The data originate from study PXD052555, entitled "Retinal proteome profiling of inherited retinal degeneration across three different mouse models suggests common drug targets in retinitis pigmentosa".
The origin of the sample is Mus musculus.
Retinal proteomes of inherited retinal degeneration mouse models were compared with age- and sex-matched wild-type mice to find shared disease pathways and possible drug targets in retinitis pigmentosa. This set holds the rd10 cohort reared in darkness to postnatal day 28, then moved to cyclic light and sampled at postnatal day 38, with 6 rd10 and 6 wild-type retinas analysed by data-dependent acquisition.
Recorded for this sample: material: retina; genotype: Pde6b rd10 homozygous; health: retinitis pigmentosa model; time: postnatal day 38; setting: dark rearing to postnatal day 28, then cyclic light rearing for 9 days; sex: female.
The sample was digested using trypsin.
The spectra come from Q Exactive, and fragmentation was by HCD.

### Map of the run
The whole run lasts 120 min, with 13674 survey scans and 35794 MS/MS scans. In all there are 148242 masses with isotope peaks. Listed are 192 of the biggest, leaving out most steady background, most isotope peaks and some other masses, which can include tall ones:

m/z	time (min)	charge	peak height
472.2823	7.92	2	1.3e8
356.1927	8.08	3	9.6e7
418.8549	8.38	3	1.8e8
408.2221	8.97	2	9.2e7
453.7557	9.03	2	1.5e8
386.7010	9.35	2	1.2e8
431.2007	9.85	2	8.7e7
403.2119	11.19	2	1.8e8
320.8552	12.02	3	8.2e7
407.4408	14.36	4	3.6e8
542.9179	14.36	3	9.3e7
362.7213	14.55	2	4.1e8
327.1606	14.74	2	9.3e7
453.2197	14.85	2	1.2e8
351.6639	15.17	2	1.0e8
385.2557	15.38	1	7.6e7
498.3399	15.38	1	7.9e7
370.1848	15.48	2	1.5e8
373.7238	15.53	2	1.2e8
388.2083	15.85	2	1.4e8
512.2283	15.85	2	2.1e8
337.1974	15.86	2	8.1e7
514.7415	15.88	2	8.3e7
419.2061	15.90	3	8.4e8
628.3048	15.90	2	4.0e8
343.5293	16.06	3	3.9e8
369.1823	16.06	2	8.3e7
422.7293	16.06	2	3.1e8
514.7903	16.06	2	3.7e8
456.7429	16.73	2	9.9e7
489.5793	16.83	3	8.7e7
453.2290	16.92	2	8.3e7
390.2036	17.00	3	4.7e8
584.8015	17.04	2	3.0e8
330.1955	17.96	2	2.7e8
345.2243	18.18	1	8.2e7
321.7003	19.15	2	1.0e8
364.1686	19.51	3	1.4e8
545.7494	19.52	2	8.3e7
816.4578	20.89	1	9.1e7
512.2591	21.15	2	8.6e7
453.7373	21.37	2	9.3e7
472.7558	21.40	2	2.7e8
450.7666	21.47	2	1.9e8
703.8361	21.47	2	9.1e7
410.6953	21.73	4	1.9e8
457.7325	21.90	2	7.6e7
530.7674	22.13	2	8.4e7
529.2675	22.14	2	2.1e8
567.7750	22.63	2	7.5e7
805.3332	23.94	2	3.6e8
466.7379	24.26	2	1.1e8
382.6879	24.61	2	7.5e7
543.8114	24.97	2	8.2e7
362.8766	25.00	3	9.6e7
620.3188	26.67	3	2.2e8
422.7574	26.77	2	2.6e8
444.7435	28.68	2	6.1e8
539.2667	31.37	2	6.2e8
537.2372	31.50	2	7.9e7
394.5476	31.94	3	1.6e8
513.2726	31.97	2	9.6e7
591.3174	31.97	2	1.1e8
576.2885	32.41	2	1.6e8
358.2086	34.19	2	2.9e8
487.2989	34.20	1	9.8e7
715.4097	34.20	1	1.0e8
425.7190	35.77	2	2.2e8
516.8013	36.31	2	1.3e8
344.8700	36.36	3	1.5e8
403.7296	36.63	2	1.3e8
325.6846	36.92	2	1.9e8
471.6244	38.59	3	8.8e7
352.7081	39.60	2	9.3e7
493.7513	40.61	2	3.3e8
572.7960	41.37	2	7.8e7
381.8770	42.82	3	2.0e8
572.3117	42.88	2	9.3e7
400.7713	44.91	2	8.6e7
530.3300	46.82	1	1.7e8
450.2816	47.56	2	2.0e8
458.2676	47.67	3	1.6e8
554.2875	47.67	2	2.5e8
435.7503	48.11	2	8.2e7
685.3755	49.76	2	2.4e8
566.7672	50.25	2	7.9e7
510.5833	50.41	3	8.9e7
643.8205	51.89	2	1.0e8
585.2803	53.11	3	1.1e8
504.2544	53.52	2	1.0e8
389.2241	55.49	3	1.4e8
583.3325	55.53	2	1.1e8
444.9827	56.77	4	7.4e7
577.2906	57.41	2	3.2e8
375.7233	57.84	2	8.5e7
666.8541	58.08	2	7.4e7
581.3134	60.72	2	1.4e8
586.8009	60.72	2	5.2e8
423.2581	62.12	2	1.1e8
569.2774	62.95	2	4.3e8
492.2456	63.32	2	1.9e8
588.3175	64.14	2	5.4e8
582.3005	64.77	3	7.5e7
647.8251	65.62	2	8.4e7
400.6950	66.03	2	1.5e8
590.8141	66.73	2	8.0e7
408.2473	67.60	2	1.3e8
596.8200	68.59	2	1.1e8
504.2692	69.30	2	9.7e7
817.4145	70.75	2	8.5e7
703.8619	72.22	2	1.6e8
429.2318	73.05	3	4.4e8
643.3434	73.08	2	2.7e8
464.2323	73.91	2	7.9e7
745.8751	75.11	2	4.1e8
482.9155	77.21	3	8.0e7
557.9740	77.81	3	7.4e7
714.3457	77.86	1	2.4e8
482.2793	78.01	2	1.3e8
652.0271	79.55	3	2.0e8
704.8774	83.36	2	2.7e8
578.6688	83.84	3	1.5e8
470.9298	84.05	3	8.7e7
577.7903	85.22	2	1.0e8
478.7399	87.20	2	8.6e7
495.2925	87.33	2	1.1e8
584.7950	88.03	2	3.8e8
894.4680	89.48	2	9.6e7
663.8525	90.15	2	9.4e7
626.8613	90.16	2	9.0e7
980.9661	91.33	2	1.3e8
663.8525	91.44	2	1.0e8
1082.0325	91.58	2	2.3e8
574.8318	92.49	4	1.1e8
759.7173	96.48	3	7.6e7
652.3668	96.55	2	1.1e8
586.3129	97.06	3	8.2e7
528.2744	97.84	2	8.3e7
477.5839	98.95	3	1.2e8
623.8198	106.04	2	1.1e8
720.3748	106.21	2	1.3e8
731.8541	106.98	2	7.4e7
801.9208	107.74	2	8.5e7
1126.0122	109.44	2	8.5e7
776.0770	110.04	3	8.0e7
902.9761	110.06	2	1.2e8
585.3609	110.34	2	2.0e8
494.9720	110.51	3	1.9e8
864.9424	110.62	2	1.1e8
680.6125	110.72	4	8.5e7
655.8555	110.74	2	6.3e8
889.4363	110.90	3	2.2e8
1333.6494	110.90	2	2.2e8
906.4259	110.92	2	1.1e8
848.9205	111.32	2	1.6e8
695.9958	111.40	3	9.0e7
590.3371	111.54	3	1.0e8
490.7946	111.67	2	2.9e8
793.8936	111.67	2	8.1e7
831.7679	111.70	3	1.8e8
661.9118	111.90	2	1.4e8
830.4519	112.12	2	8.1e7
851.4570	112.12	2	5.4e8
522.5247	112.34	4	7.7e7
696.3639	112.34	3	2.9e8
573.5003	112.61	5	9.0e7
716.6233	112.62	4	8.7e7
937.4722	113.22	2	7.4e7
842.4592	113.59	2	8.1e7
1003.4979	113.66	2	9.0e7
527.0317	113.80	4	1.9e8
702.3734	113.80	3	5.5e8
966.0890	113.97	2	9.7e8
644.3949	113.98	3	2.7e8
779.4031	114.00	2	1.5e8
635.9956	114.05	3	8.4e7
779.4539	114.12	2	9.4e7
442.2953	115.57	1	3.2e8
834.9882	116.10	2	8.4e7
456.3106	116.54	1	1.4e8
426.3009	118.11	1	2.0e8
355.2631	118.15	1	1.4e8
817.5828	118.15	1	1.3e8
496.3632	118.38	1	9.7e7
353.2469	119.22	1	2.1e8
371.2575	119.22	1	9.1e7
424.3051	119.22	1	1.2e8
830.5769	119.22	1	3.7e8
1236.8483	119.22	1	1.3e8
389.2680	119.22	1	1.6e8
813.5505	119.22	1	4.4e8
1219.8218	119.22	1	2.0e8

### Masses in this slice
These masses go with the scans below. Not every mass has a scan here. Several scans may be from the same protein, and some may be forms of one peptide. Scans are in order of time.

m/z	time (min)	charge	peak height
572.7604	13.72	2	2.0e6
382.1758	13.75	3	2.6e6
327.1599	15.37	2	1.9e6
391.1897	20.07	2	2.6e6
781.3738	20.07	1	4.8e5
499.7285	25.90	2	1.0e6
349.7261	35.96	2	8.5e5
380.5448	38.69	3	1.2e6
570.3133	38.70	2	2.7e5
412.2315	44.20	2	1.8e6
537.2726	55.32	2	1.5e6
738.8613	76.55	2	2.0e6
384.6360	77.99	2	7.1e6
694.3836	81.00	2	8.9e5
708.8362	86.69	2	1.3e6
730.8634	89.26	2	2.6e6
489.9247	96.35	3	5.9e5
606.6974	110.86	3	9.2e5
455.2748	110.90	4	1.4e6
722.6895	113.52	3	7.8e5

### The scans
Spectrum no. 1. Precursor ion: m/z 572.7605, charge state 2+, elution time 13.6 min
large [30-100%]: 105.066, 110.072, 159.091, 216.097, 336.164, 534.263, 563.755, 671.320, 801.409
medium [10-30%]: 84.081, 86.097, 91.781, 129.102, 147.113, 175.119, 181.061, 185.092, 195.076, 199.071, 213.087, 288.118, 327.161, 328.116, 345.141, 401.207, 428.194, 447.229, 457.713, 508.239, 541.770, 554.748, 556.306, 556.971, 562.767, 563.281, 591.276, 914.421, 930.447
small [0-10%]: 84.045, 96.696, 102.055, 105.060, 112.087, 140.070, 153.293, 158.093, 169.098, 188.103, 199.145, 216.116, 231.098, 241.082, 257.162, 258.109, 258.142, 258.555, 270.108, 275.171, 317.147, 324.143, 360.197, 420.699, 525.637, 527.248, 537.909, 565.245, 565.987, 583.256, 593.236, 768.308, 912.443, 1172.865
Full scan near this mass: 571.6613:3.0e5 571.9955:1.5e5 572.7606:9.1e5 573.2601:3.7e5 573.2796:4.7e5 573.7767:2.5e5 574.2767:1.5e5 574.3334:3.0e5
Peak annotations:
ion	m/z
prec-H2O(2+)	563.755
y5	534.263
y6	671.320
H immonium	110.072
y6(2+)	336.164
W immonium	159.091
y1	175.119
y4	447.229
y8(2+)	457.713
y8	914.421
y9(2+)	508.239
b3	288.118
b2-H2O	213.087
y6-H2O(2+)	327.161
y3	360.197
b3-H2O	270.108
R-NH3 immonium	112.087
y1-NH3	158.093
E-H2O immonium	84.045
b2	231.098
a1	102.055
b5-H2O	593.236
WH internal	324.143
Best candidate: ETGWHSSGQR
Posterior probability: 99%
Other possibilities: none
Source protein: Isoform 2 of Synaptoporin (Synpr, Q8BGN8-2) (or a close relative)

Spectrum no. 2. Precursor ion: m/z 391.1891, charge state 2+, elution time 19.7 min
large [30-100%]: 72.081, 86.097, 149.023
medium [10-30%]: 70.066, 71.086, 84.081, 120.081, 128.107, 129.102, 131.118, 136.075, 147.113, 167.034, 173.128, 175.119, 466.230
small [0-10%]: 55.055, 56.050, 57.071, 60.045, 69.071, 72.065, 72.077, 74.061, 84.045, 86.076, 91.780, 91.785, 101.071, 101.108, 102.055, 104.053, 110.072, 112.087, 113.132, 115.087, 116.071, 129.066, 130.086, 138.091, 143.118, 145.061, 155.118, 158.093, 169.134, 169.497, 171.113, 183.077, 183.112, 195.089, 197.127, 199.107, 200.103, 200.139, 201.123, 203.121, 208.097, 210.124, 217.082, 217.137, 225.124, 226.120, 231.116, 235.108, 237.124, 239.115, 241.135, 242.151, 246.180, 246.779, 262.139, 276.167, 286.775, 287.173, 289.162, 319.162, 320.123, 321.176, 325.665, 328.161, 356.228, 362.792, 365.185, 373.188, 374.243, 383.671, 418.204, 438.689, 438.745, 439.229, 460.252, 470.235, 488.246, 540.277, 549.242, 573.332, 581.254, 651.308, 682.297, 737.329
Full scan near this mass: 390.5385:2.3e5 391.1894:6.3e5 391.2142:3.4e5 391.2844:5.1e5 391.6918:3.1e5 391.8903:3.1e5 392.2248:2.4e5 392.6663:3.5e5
Peak annotations:
ion	m/z
V immonium	72.081
K-NH3 immonium	84.081
y1-H2O	129.102
a2	173.128
y1	147.113
y4	466.230
F immonium	120.081
y1-NH3	130.086
y6	682.297
T immonium	74.061
y3	319.162
b2	201.123
y5	581.254
y2	262.139
K immonium	101.108
b2-H2O	183.112
DFG internal	320.123
Best candidate: VTDFGDK
Posterior probability: 99%
Other possibilities: none
Source protein: Cytoplasmic dynein 1 heavy chain 1 (Dync1h1, Q9JHU4)

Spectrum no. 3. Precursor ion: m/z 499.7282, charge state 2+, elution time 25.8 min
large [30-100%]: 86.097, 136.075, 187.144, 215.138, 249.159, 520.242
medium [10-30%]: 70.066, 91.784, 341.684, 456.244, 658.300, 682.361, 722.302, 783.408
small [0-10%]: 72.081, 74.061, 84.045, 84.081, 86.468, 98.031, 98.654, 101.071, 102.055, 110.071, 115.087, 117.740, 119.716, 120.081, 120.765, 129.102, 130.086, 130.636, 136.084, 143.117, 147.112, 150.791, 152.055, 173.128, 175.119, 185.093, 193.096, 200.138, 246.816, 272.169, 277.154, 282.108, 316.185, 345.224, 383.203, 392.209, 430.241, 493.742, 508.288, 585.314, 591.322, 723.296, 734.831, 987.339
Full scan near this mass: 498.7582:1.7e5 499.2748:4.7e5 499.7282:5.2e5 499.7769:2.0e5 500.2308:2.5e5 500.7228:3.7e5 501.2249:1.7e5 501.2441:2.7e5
Peak annotations:
ion	m/z
Y immonium	136.075
a2	249.159
L/I immonium	86.097
y4	520.242
P immonium	70.066
y6	722.302
y4-CH4SO	456.244
y6-CH4SO	658.300
K-NH3 immonium	84.081
b2	277.154
E-H2O immonium	84.045
y1-H2O	129.102
b6	723.296
y1	147.112
E immonium	102.055
y1-NH3	130.086
Best candidate: YLSDPM[+15.9949]EK
Posterior probability: 95%
Other possibilities: none
Source protein: Isoform 2 of Synaptoporin (Synpr, Q8BGN8-2) (or a close relative)

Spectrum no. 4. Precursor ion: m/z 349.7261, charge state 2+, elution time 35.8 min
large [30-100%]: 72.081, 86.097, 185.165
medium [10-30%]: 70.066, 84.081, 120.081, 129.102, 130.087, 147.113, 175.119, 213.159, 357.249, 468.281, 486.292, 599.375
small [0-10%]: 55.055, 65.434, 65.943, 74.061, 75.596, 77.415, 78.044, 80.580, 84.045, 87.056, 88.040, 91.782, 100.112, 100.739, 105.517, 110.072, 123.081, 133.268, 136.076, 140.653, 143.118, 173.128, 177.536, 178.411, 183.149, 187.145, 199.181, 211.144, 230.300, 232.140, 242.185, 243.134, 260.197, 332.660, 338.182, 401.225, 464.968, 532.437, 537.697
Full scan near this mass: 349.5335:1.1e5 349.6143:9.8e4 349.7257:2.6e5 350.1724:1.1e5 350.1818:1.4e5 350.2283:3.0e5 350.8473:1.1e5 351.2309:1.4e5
Peak annotations: none
Best candidate: unknown

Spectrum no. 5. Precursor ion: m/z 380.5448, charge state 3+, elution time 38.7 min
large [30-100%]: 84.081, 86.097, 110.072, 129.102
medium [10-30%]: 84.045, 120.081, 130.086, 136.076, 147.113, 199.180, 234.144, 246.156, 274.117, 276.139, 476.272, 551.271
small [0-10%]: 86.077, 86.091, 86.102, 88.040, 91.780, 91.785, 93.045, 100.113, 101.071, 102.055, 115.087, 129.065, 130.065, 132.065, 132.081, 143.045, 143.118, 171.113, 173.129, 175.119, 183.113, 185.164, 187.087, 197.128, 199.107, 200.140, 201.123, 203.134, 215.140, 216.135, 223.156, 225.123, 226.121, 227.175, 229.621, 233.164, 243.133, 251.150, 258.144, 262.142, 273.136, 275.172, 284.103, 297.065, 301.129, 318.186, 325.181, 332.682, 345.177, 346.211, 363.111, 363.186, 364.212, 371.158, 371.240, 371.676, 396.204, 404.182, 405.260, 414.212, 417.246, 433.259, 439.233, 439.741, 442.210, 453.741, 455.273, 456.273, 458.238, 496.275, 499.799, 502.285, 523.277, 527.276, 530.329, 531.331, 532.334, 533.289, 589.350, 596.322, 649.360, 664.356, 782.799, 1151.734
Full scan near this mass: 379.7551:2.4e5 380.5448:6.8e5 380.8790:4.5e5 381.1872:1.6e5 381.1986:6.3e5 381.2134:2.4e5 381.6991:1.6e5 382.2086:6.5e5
Peak annotations:
ion	m/z
L/I immonium	86.097
H immonium	110.072
K-NH3 immonium	84.081
y1-H2O	129.102
Y immonium	136.076
y1	147.113
y2	234.144
II-CO internal	199.180
b4	551.271
E-H2O immonium	84.045
b4(2+)	276.139
y1-NH3	130.086
y4	476.272
b3	414.212
b3-H2O	396.204
b2	301.129
y3-H2O	345.177
b5(2+)	332.682
E immonium	102.055
II internal	227.175
y3	363.186
b5	664.356
y2-H2O	216.135
y5	589.350
IE internal	243.133
a4	523.277
LH internal	251.150
LH-CO internal	223.156
IE-CO internal	215.140
b7(2+)	453.741
a2	273.136
IE-H2O internal	225.123
Best candidate: HYLHIIESK
Posterior probability: 99%
Other possibilities: none
Source protein: Phenylalanine--tRNA ligase beta subunit (Farsb, Q9WUA2)

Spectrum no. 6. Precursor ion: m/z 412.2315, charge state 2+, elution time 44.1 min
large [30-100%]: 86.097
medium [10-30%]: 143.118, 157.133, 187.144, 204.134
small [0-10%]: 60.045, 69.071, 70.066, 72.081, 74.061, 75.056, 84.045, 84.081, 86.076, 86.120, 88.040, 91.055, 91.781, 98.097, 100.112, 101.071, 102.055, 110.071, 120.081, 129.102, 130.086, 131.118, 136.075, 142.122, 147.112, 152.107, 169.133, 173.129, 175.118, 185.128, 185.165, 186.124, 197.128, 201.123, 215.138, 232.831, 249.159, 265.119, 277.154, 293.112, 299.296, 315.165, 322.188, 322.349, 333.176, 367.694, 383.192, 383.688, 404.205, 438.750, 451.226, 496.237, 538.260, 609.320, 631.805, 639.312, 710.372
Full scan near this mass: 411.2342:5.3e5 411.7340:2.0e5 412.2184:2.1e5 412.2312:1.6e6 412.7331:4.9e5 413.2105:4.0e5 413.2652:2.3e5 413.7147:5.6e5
Peak annotations:
ion	m/z
L/I immonium	86.097
a2	187.144
y2	204.134
y1-H2O	129.102
b2	215.138
Y immonium	136.075
K-NH3 immonium	84.081
y4	496.237
y3-H2O	315.165
y3	333.176
y1	147.112
y5	609.320
b2-H2O	197.128
y6	710.372
y1-NH3	130.086
T immonium	74.061
y2-H2O	186.124
IY internal	277.154
IY-CO internal	249.159
YE internal	293.112
E immonium	102.055
YE-CO internal	265.119
E-H2O immonium	84.045
Best candidate: LTIYEGK
Posterior probability: 80%
Other possibilities: ITLYEGK, probability 20%
Source protein: Cytoplasmic dynein 1 heavy chain 1 (Dync1h1, Q9JHU4) (or a close relative)

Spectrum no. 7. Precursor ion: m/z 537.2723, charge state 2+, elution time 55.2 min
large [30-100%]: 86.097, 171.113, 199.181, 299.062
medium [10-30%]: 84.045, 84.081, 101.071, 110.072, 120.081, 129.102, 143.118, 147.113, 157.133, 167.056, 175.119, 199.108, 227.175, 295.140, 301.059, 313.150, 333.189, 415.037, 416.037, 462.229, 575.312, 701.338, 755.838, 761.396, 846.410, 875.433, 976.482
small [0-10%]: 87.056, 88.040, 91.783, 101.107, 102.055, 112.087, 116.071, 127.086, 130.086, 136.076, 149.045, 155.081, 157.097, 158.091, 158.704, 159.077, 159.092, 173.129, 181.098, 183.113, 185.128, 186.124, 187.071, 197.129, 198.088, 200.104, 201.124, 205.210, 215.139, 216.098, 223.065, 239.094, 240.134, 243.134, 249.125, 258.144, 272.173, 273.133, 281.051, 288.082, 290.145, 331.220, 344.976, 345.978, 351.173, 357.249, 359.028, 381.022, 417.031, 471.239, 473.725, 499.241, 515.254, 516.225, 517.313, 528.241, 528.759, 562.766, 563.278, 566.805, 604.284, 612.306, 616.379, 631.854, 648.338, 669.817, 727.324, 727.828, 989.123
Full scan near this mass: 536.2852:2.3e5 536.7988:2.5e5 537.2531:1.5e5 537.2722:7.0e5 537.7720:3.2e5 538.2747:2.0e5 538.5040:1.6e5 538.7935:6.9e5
Peak annotations:
ion	m/z
L/I immonium	86.097
a2	171.113
y1	175.119
b2	199.108
y7	875.433
y5	575.312
y6	761.396
y8	976.482
y4	462.229
y3	333.189
b3	313.150
b3-H2O	295.140
E-H2O immonium	84.045
b2-H2O	181.098
b5	612.306
R-NH3 immonium	112.087
prec-NH3(2+)	528.759
N immonium	87.056
E immonium	102.055
y1-NH3	158.091
W immonium	159.092
Best candidate: PTNWIEGTR
Posterior probability: 99%
Other possibilities: none
Source protein: Nectin-1 (Nectin1, Q9JKF6)

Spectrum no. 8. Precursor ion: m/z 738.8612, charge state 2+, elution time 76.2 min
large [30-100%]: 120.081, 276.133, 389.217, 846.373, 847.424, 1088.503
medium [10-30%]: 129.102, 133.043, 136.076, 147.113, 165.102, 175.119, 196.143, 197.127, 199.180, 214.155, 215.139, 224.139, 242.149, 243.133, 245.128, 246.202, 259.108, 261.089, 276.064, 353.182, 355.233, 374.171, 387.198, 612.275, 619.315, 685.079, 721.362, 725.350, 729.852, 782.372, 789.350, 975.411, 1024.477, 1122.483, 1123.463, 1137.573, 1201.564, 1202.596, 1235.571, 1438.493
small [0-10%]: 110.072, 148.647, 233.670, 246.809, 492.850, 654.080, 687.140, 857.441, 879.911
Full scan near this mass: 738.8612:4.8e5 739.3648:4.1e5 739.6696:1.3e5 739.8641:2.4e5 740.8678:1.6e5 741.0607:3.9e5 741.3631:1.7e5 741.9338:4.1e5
Peak annotations:
ion	m/z
b2	276.133
F immonium	120.081
y10	1088.503
y8	846.373
b3	389.217
y1	175.119
y7	789.350
y8-CH4SO	782.372
y9	975.411
prec-H2O(2+)	729.852
y7-CH4SO	725.350
b2-NH3	259.108
QIL internal	355.233
Best candidate: FQILEGPPESM[+15.9949]GR
Posterior probability: 40%
Other possibilities: FQILEGP[+15.9949]PESMGR, probability 15%; FQILEGPP[+15.9949]ESMGR, probability 15%
Source protein: Rab GDP dissociation inhibitor alpha (Gdi1, P50396), if the peptide is right

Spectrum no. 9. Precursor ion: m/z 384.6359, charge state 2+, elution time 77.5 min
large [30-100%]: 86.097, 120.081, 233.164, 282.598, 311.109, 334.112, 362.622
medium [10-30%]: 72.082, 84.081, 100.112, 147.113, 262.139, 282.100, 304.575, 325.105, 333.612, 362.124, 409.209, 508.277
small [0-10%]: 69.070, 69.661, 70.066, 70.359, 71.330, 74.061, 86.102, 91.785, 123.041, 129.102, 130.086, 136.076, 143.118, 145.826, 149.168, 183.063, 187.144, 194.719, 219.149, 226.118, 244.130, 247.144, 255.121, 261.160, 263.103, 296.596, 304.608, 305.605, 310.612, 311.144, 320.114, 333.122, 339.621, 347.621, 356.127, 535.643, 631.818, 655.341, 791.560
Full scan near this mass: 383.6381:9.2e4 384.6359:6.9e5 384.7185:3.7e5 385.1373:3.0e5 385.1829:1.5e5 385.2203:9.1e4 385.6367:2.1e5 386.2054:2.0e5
Peak annotations: none
Best candidate: none found

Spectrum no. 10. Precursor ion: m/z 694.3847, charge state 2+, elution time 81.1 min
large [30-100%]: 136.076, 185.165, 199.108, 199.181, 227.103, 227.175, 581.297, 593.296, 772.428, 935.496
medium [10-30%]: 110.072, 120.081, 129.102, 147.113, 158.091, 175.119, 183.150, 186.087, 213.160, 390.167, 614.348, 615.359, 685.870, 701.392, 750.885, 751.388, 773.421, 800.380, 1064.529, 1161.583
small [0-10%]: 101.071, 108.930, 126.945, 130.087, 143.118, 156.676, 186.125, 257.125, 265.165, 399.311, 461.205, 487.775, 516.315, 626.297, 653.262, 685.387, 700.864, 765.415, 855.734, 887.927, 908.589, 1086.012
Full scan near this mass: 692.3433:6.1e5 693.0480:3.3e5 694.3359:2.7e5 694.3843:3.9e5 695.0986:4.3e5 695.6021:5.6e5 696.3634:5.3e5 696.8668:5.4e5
Peak annotations:
ion	m/z
y10(2+)	581.297
y8	935.496
a2	199.181
PE internal	227.103
PE-CO internal	199.108
Y immonium	136.076
y7	772.428
b2	227.175
IV-CO internal	185.165
y10	1161.583
y1	175.119
y6	701.392
y9	1064.529
IV internal	213.160
PEY internal	390.167
prec-NH3(2+)	685.870
y1-NH3	158.091
AN internal	186.087
ANA internal	257.125
PEYA internal	461.205
y4	516.315
prec-H2O(2+)	685.387
Best candidate: LLPEYANAEIVR
Posterior probability: 99%
Other possibilities: none
Source protein: MYG1 exonuclease (Myg1, Q9JK81)

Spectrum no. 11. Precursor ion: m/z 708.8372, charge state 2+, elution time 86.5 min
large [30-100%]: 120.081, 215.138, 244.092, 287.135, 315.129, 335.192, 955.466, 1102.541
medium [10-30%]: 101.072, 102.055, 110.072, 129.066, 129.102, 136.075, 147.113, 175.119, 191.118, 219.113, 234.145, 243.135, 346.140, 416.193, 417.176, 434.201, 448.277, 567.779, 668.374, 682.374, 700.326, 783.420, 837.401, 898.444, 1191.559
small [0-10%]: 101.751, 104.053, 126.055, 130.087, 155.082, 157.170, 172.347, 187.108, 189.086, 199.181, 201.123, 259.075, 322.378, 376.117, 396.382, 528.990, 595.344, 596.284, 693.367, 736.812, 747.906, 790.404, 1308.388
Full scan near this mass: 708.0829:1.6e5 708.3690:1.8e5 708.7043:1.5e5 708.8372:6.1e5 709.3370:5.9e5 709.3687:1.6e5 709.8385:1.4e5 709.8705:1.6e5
Peak annotations:
ion	m/z
b3	244.092
y9	955.466
y10	1102.541
F immonium	120.081
LT internal	215.138
b4	315.129
y3	335.192
a4	287.135
y1	147.113
b2	129.066
y7	783.420
y1-H2O	129.102
AF-CO internal	191.118
y2	234.145
y6	682.374
y4	448.277
y8	898.444
a2	101.072
prec-NH3(2+)	700.326
AF internal	219.113
y5	595.344
TS internal	189.086
y1-NH3	130.087
Best candidate: AGDAFGDTSFLTSK
Posterior probability: 99%
Other possibilities: none
Source protein: Cdc42 effector protein 4 (Cdc42ep4, Q9JM96)

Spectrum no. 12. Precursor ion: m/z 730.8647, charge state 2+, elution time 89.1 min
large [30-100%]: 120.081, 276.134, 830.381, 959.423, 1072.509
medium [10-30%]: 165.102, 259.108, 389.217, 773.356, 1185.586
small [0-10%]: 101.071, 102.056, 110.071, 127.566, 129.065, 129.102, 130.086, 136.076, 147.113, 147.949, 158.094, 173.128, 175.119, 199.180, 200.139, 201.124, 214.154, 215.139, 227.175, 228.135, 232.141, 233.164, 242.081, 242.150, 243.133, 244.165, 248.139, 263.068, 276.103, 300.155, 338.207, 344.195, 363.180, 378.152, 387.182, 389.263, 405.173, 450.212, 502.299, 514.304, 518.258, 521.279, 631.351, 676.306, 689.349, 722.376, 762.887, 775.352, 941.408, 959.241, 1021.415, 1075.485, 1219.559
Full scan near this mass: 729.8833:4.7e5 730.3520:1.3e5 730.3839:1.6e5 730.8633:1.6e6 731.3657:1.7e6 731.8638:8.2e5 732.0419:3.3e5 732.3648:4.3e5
Peak annotations:
ion	m/z
b2	276.134
y8	830.381
F immonium	120.081
y10	1072.509
y9	959.423
b3	389.217
y7	773.356
y11	1185.586
b2-NH3	259.108
y4	450.212
IL-CO internal	199.180
IL internal	227.175
LE internal	243.133
y1	175.119
Q immonium	101.071
y9-H2O	941.408
SMG internal	276.103
a2	248.139
QI-CO internal	214.154
b4	502.299
QI internal	242.150
y6	676.306
y2	232.141
y1-NH3	158.094
LE-CO internal	215.139
b5	631.351
LEG internal	300.155
y3	363.180
E immonium	102.056
y7(2+)	387.182
Best candidate: FQILEGPPESMGR
Posterior probability: 99%
Other possibilities: none
Source protein: Rab GDP dissociation inhibitor alpha (Gdi1, P50396)

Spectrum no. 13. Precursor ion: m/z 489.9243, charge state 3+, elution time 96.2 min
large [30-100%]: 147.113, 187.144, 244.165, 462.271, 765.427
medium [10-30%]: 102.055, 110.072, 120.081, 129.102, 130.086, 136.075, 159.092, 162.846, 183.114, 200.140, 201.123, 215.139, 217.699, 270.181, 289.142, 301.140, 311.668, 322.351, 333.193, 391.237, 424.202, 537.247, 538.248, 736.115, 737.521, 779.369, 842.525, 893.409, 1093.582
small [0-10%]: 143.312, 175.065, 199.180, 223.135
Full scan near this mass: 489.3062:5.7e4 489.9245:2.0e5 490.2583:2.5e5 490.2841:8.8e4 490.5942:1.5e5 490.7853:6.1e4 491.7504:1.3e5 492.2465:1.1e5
Peak annotations:
ion	m/z
y2	244.165
y4	462.271
y1	147.113
F immonium	120.081
H immonium	110.072
y1-H2O	129.102
y1-NH3	130.086
E immonium	102.055
b8	893.409
y3	391.237
b5	537.247
b7	779.369
Best candidate: DGIHNLENIAFPK
Posterior probability: 99%
Other possibilities: none
Source protein: Proteasome subunit beta type-2 (Psmb2, Q9R1P3)

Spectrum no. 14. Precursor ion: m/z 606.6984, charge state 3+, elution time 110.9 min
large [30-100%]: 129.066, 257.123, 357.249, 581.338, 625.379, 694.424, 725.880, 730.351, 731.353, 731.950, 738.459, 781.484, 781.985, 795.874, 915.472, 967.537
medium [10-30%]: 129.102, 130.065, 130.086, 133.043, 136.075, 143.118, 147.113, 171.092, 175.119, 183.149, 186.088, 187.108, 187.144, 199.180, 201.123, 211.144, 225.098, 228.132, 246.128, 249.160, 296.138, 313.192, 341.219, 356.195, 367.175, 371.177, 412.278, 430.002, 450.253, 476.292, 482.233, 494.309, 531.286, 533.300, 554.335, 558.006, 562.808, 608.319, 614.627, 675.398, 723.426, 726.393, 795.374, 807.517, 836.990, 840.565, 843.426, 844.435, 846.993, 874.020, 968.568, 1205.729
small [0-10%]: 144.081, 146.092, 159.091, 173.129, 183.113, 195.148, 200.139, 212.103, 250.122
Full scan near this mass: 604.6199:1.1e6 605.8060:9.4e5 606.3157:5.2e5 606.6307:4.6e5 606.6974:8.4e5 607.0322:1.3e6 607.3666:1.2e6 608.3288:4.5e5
Peak annotations:
ion	m/z
y3	357.249
y12(2+)	731.950
y13(2+) 13C	781.985
y13(2+)	781.484
b3	257.123
y6	694.424
b2	129.066
b7	738.459
y5	581.338
y8	967.537
b6	625.379
y1	147.113
y1-H2O	129.102
y1-NH3	130.086
PI internal	211.144
y15(2+)	874.020
y7	807.517
PI-CO internal	183.149
LS internal	201.123
C(cam) immonium	133.043
b6(2+)	313.192
GQ internal	186.088
y11(2+)	675.398
y12-NH3(2+)	723.426
QVI internal	341.219
y4	494.309
b4	356.195
y14-NH3(2+)	836.990
SH internal	225.098
QV internal	228.132
LS-H2O internal	183.113
LS-CO internal	173.129
QV-CO internal	200.139
Best candidate: AGQVIRIIC[+57.0215]ILSHPIK
Posterior probability: 99%
Other possibilities: none
Source protein: Rab GDP dissociation inhibitor alpha (Gdi1, P50396)

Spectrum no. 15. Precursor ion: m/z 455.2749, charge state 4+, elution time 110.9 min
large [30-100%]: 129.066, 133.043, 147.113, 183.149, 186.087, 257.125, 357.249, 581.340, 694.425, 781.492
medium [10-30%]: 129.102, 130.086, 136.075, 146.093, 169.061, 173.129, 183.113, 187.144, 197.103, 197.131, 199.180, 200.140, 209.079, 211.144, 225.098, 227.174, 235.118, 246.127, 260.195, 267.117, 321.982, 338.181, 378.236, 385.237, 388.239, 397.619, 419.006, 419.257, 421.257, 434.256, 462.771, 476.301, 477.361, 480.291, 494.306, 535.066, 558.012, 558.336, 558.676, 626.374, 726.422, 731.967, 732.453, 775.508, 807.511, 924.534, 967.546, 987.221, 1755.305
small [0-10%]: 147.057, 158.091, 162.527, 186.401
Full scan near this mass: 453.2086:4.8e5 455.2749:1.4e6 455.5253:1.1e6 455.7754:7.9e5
Same neutral mass as scan 14, at another charge and at about the same time. The peaks in common include that scan's y1, y3, y4, y5, y6, y7, y8 and y13(2+).
Peak annotations:
ion	m/z
y3	357.249
y6	694.425
y5	581.340
b2	129.066
y1	147.113
y13(2+)	781.492
b3	257.125
C(cam) immonium	133.043
y7	807.511
y2	260.195
y1-H2O	129.102
y1-NH3	130.086
y4	494.306
y8	967.546
b4-H2O	338.181
y4-H2O	476.301
Best candidate: AGQVIRIIC[+57.0215]ILSHPIK
Posterior probability: 99%
Other possibilities: none
Source protein: Rab GDP dissociation inhibitor alpha (Gdi1, P50396)

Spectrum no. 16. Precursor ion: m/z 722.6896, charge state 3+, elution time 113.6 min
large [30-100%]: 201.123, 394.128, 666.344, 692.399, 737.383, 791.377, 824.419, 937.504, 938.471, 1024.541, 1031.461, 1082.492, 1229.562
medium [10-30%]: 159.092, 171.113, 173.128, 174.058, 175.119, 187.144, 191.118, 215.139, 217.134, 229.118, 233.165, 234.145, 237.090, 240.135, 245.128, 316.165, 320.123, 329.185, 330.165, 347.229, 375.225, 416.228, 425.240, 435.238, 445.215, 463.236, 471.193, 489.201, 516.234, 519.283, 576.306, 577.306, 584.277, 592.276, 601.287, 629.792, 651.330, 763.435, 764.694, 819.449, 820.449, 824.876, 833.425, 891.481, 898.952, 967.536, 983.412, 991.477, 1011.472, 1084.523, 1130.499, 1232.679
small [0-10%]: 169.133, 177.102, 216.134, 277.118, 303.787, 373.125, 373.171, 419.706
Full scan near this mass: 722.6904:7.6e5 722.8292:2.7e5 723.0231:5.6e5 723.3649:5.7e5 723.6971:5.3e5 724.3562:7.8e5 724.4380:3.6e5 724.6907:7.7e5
Peak annotations:
ion	m/z
y8	824.419
b10	1082.492
y6	666.344
y7	737.383
y9	937.504
b11	1229.562
y2	234.145
y5	519.283
b2	171.113
FGD internal	320.123
y3	347.229
b8-H2O	833.425
b3-H2O	240.135
GDLS internal	373.171
y2-H2O	216.134
Best candidate: VASILHDDC[+57.0215]AFLSAFGDLSK
Posterior probability: 99%
Other possibilities: none
Source protein: Endoplasmic reticulum resident protein 44 (Erp44, Q9D1Q6)

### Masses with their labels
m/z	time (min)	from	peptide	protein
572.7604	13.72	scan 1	ETGWHSSGQR	Synpr (or a close relative)
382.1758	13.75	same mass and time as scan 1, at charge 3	ETGWHSSGQR	Synpr (or a close relative)
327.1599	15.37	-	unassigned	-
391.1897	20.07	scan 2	VTDFGDK	Dync1h1
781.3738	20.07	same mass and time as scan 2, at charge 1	VTDFGDK	Dync1h1
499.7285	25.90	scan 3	YLSDPM[+15.9949]EK	Synpr (or a close relative)
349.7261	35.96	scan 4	unassigned	-
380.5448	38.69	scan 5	HYLHIIESK	Farsb
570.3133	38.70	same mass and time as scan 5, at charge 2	HYLHIIESK	Farsb
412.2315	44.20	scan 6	LTIYEGK (I or L uncertain)	Dync1h1 (or a close relative)
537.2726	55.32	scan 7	PTNWIEGTR	Nectin1
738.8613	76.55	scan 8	FQILEGPPESM[+15.9949]GR (only a guess)	Gdi1, if the peptide is right
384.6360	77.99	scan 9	unassigned	-
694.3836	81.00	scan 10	LLPEYANAEIVR	Myg1
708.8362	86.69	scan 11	AGDAFGDTSFLTSK	Cdc42ep4
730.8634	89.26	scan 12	FQILEGPPESMGR	Gdi1
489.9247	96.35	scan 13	DGIHNLENIAFPK	Psmb2
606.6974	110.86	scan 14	AGQVIRIIC[+57.0215]ILSHPIK	Gdi1
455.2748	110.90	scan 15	AGQVIRIIC[+57.0215]ILSHPIK	Gdi1
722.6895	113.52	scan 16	VASILHDDC[+57.0215]AFLSAFGDLSK	Erp44

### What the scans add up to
- Scans 1 and 3: 2 peptides of Isoform 2 of Synaptoporin (Synpr, Q8BGN8-2). These scans cover residues 220-237 of its 285 residues. Each could also come from a close relative.
- Scans 2 and 6: 2 peptides of Cytoplasmic dynein 1 heavy chain 1 (Dync1h1, Q9JHU4). These scans cover residues 227-233 and 1278-1284 of its 4644 residues. 1 of the peptides could also come from a close relative.
- Scans 12, 14 and 15: 2 peptides of Rab GDP dissociation inhibitor alpha (Gdi1, P50396). These scans cover residues 56-68 and 294-309 of its 447 residues. Scan 8 may belong here too.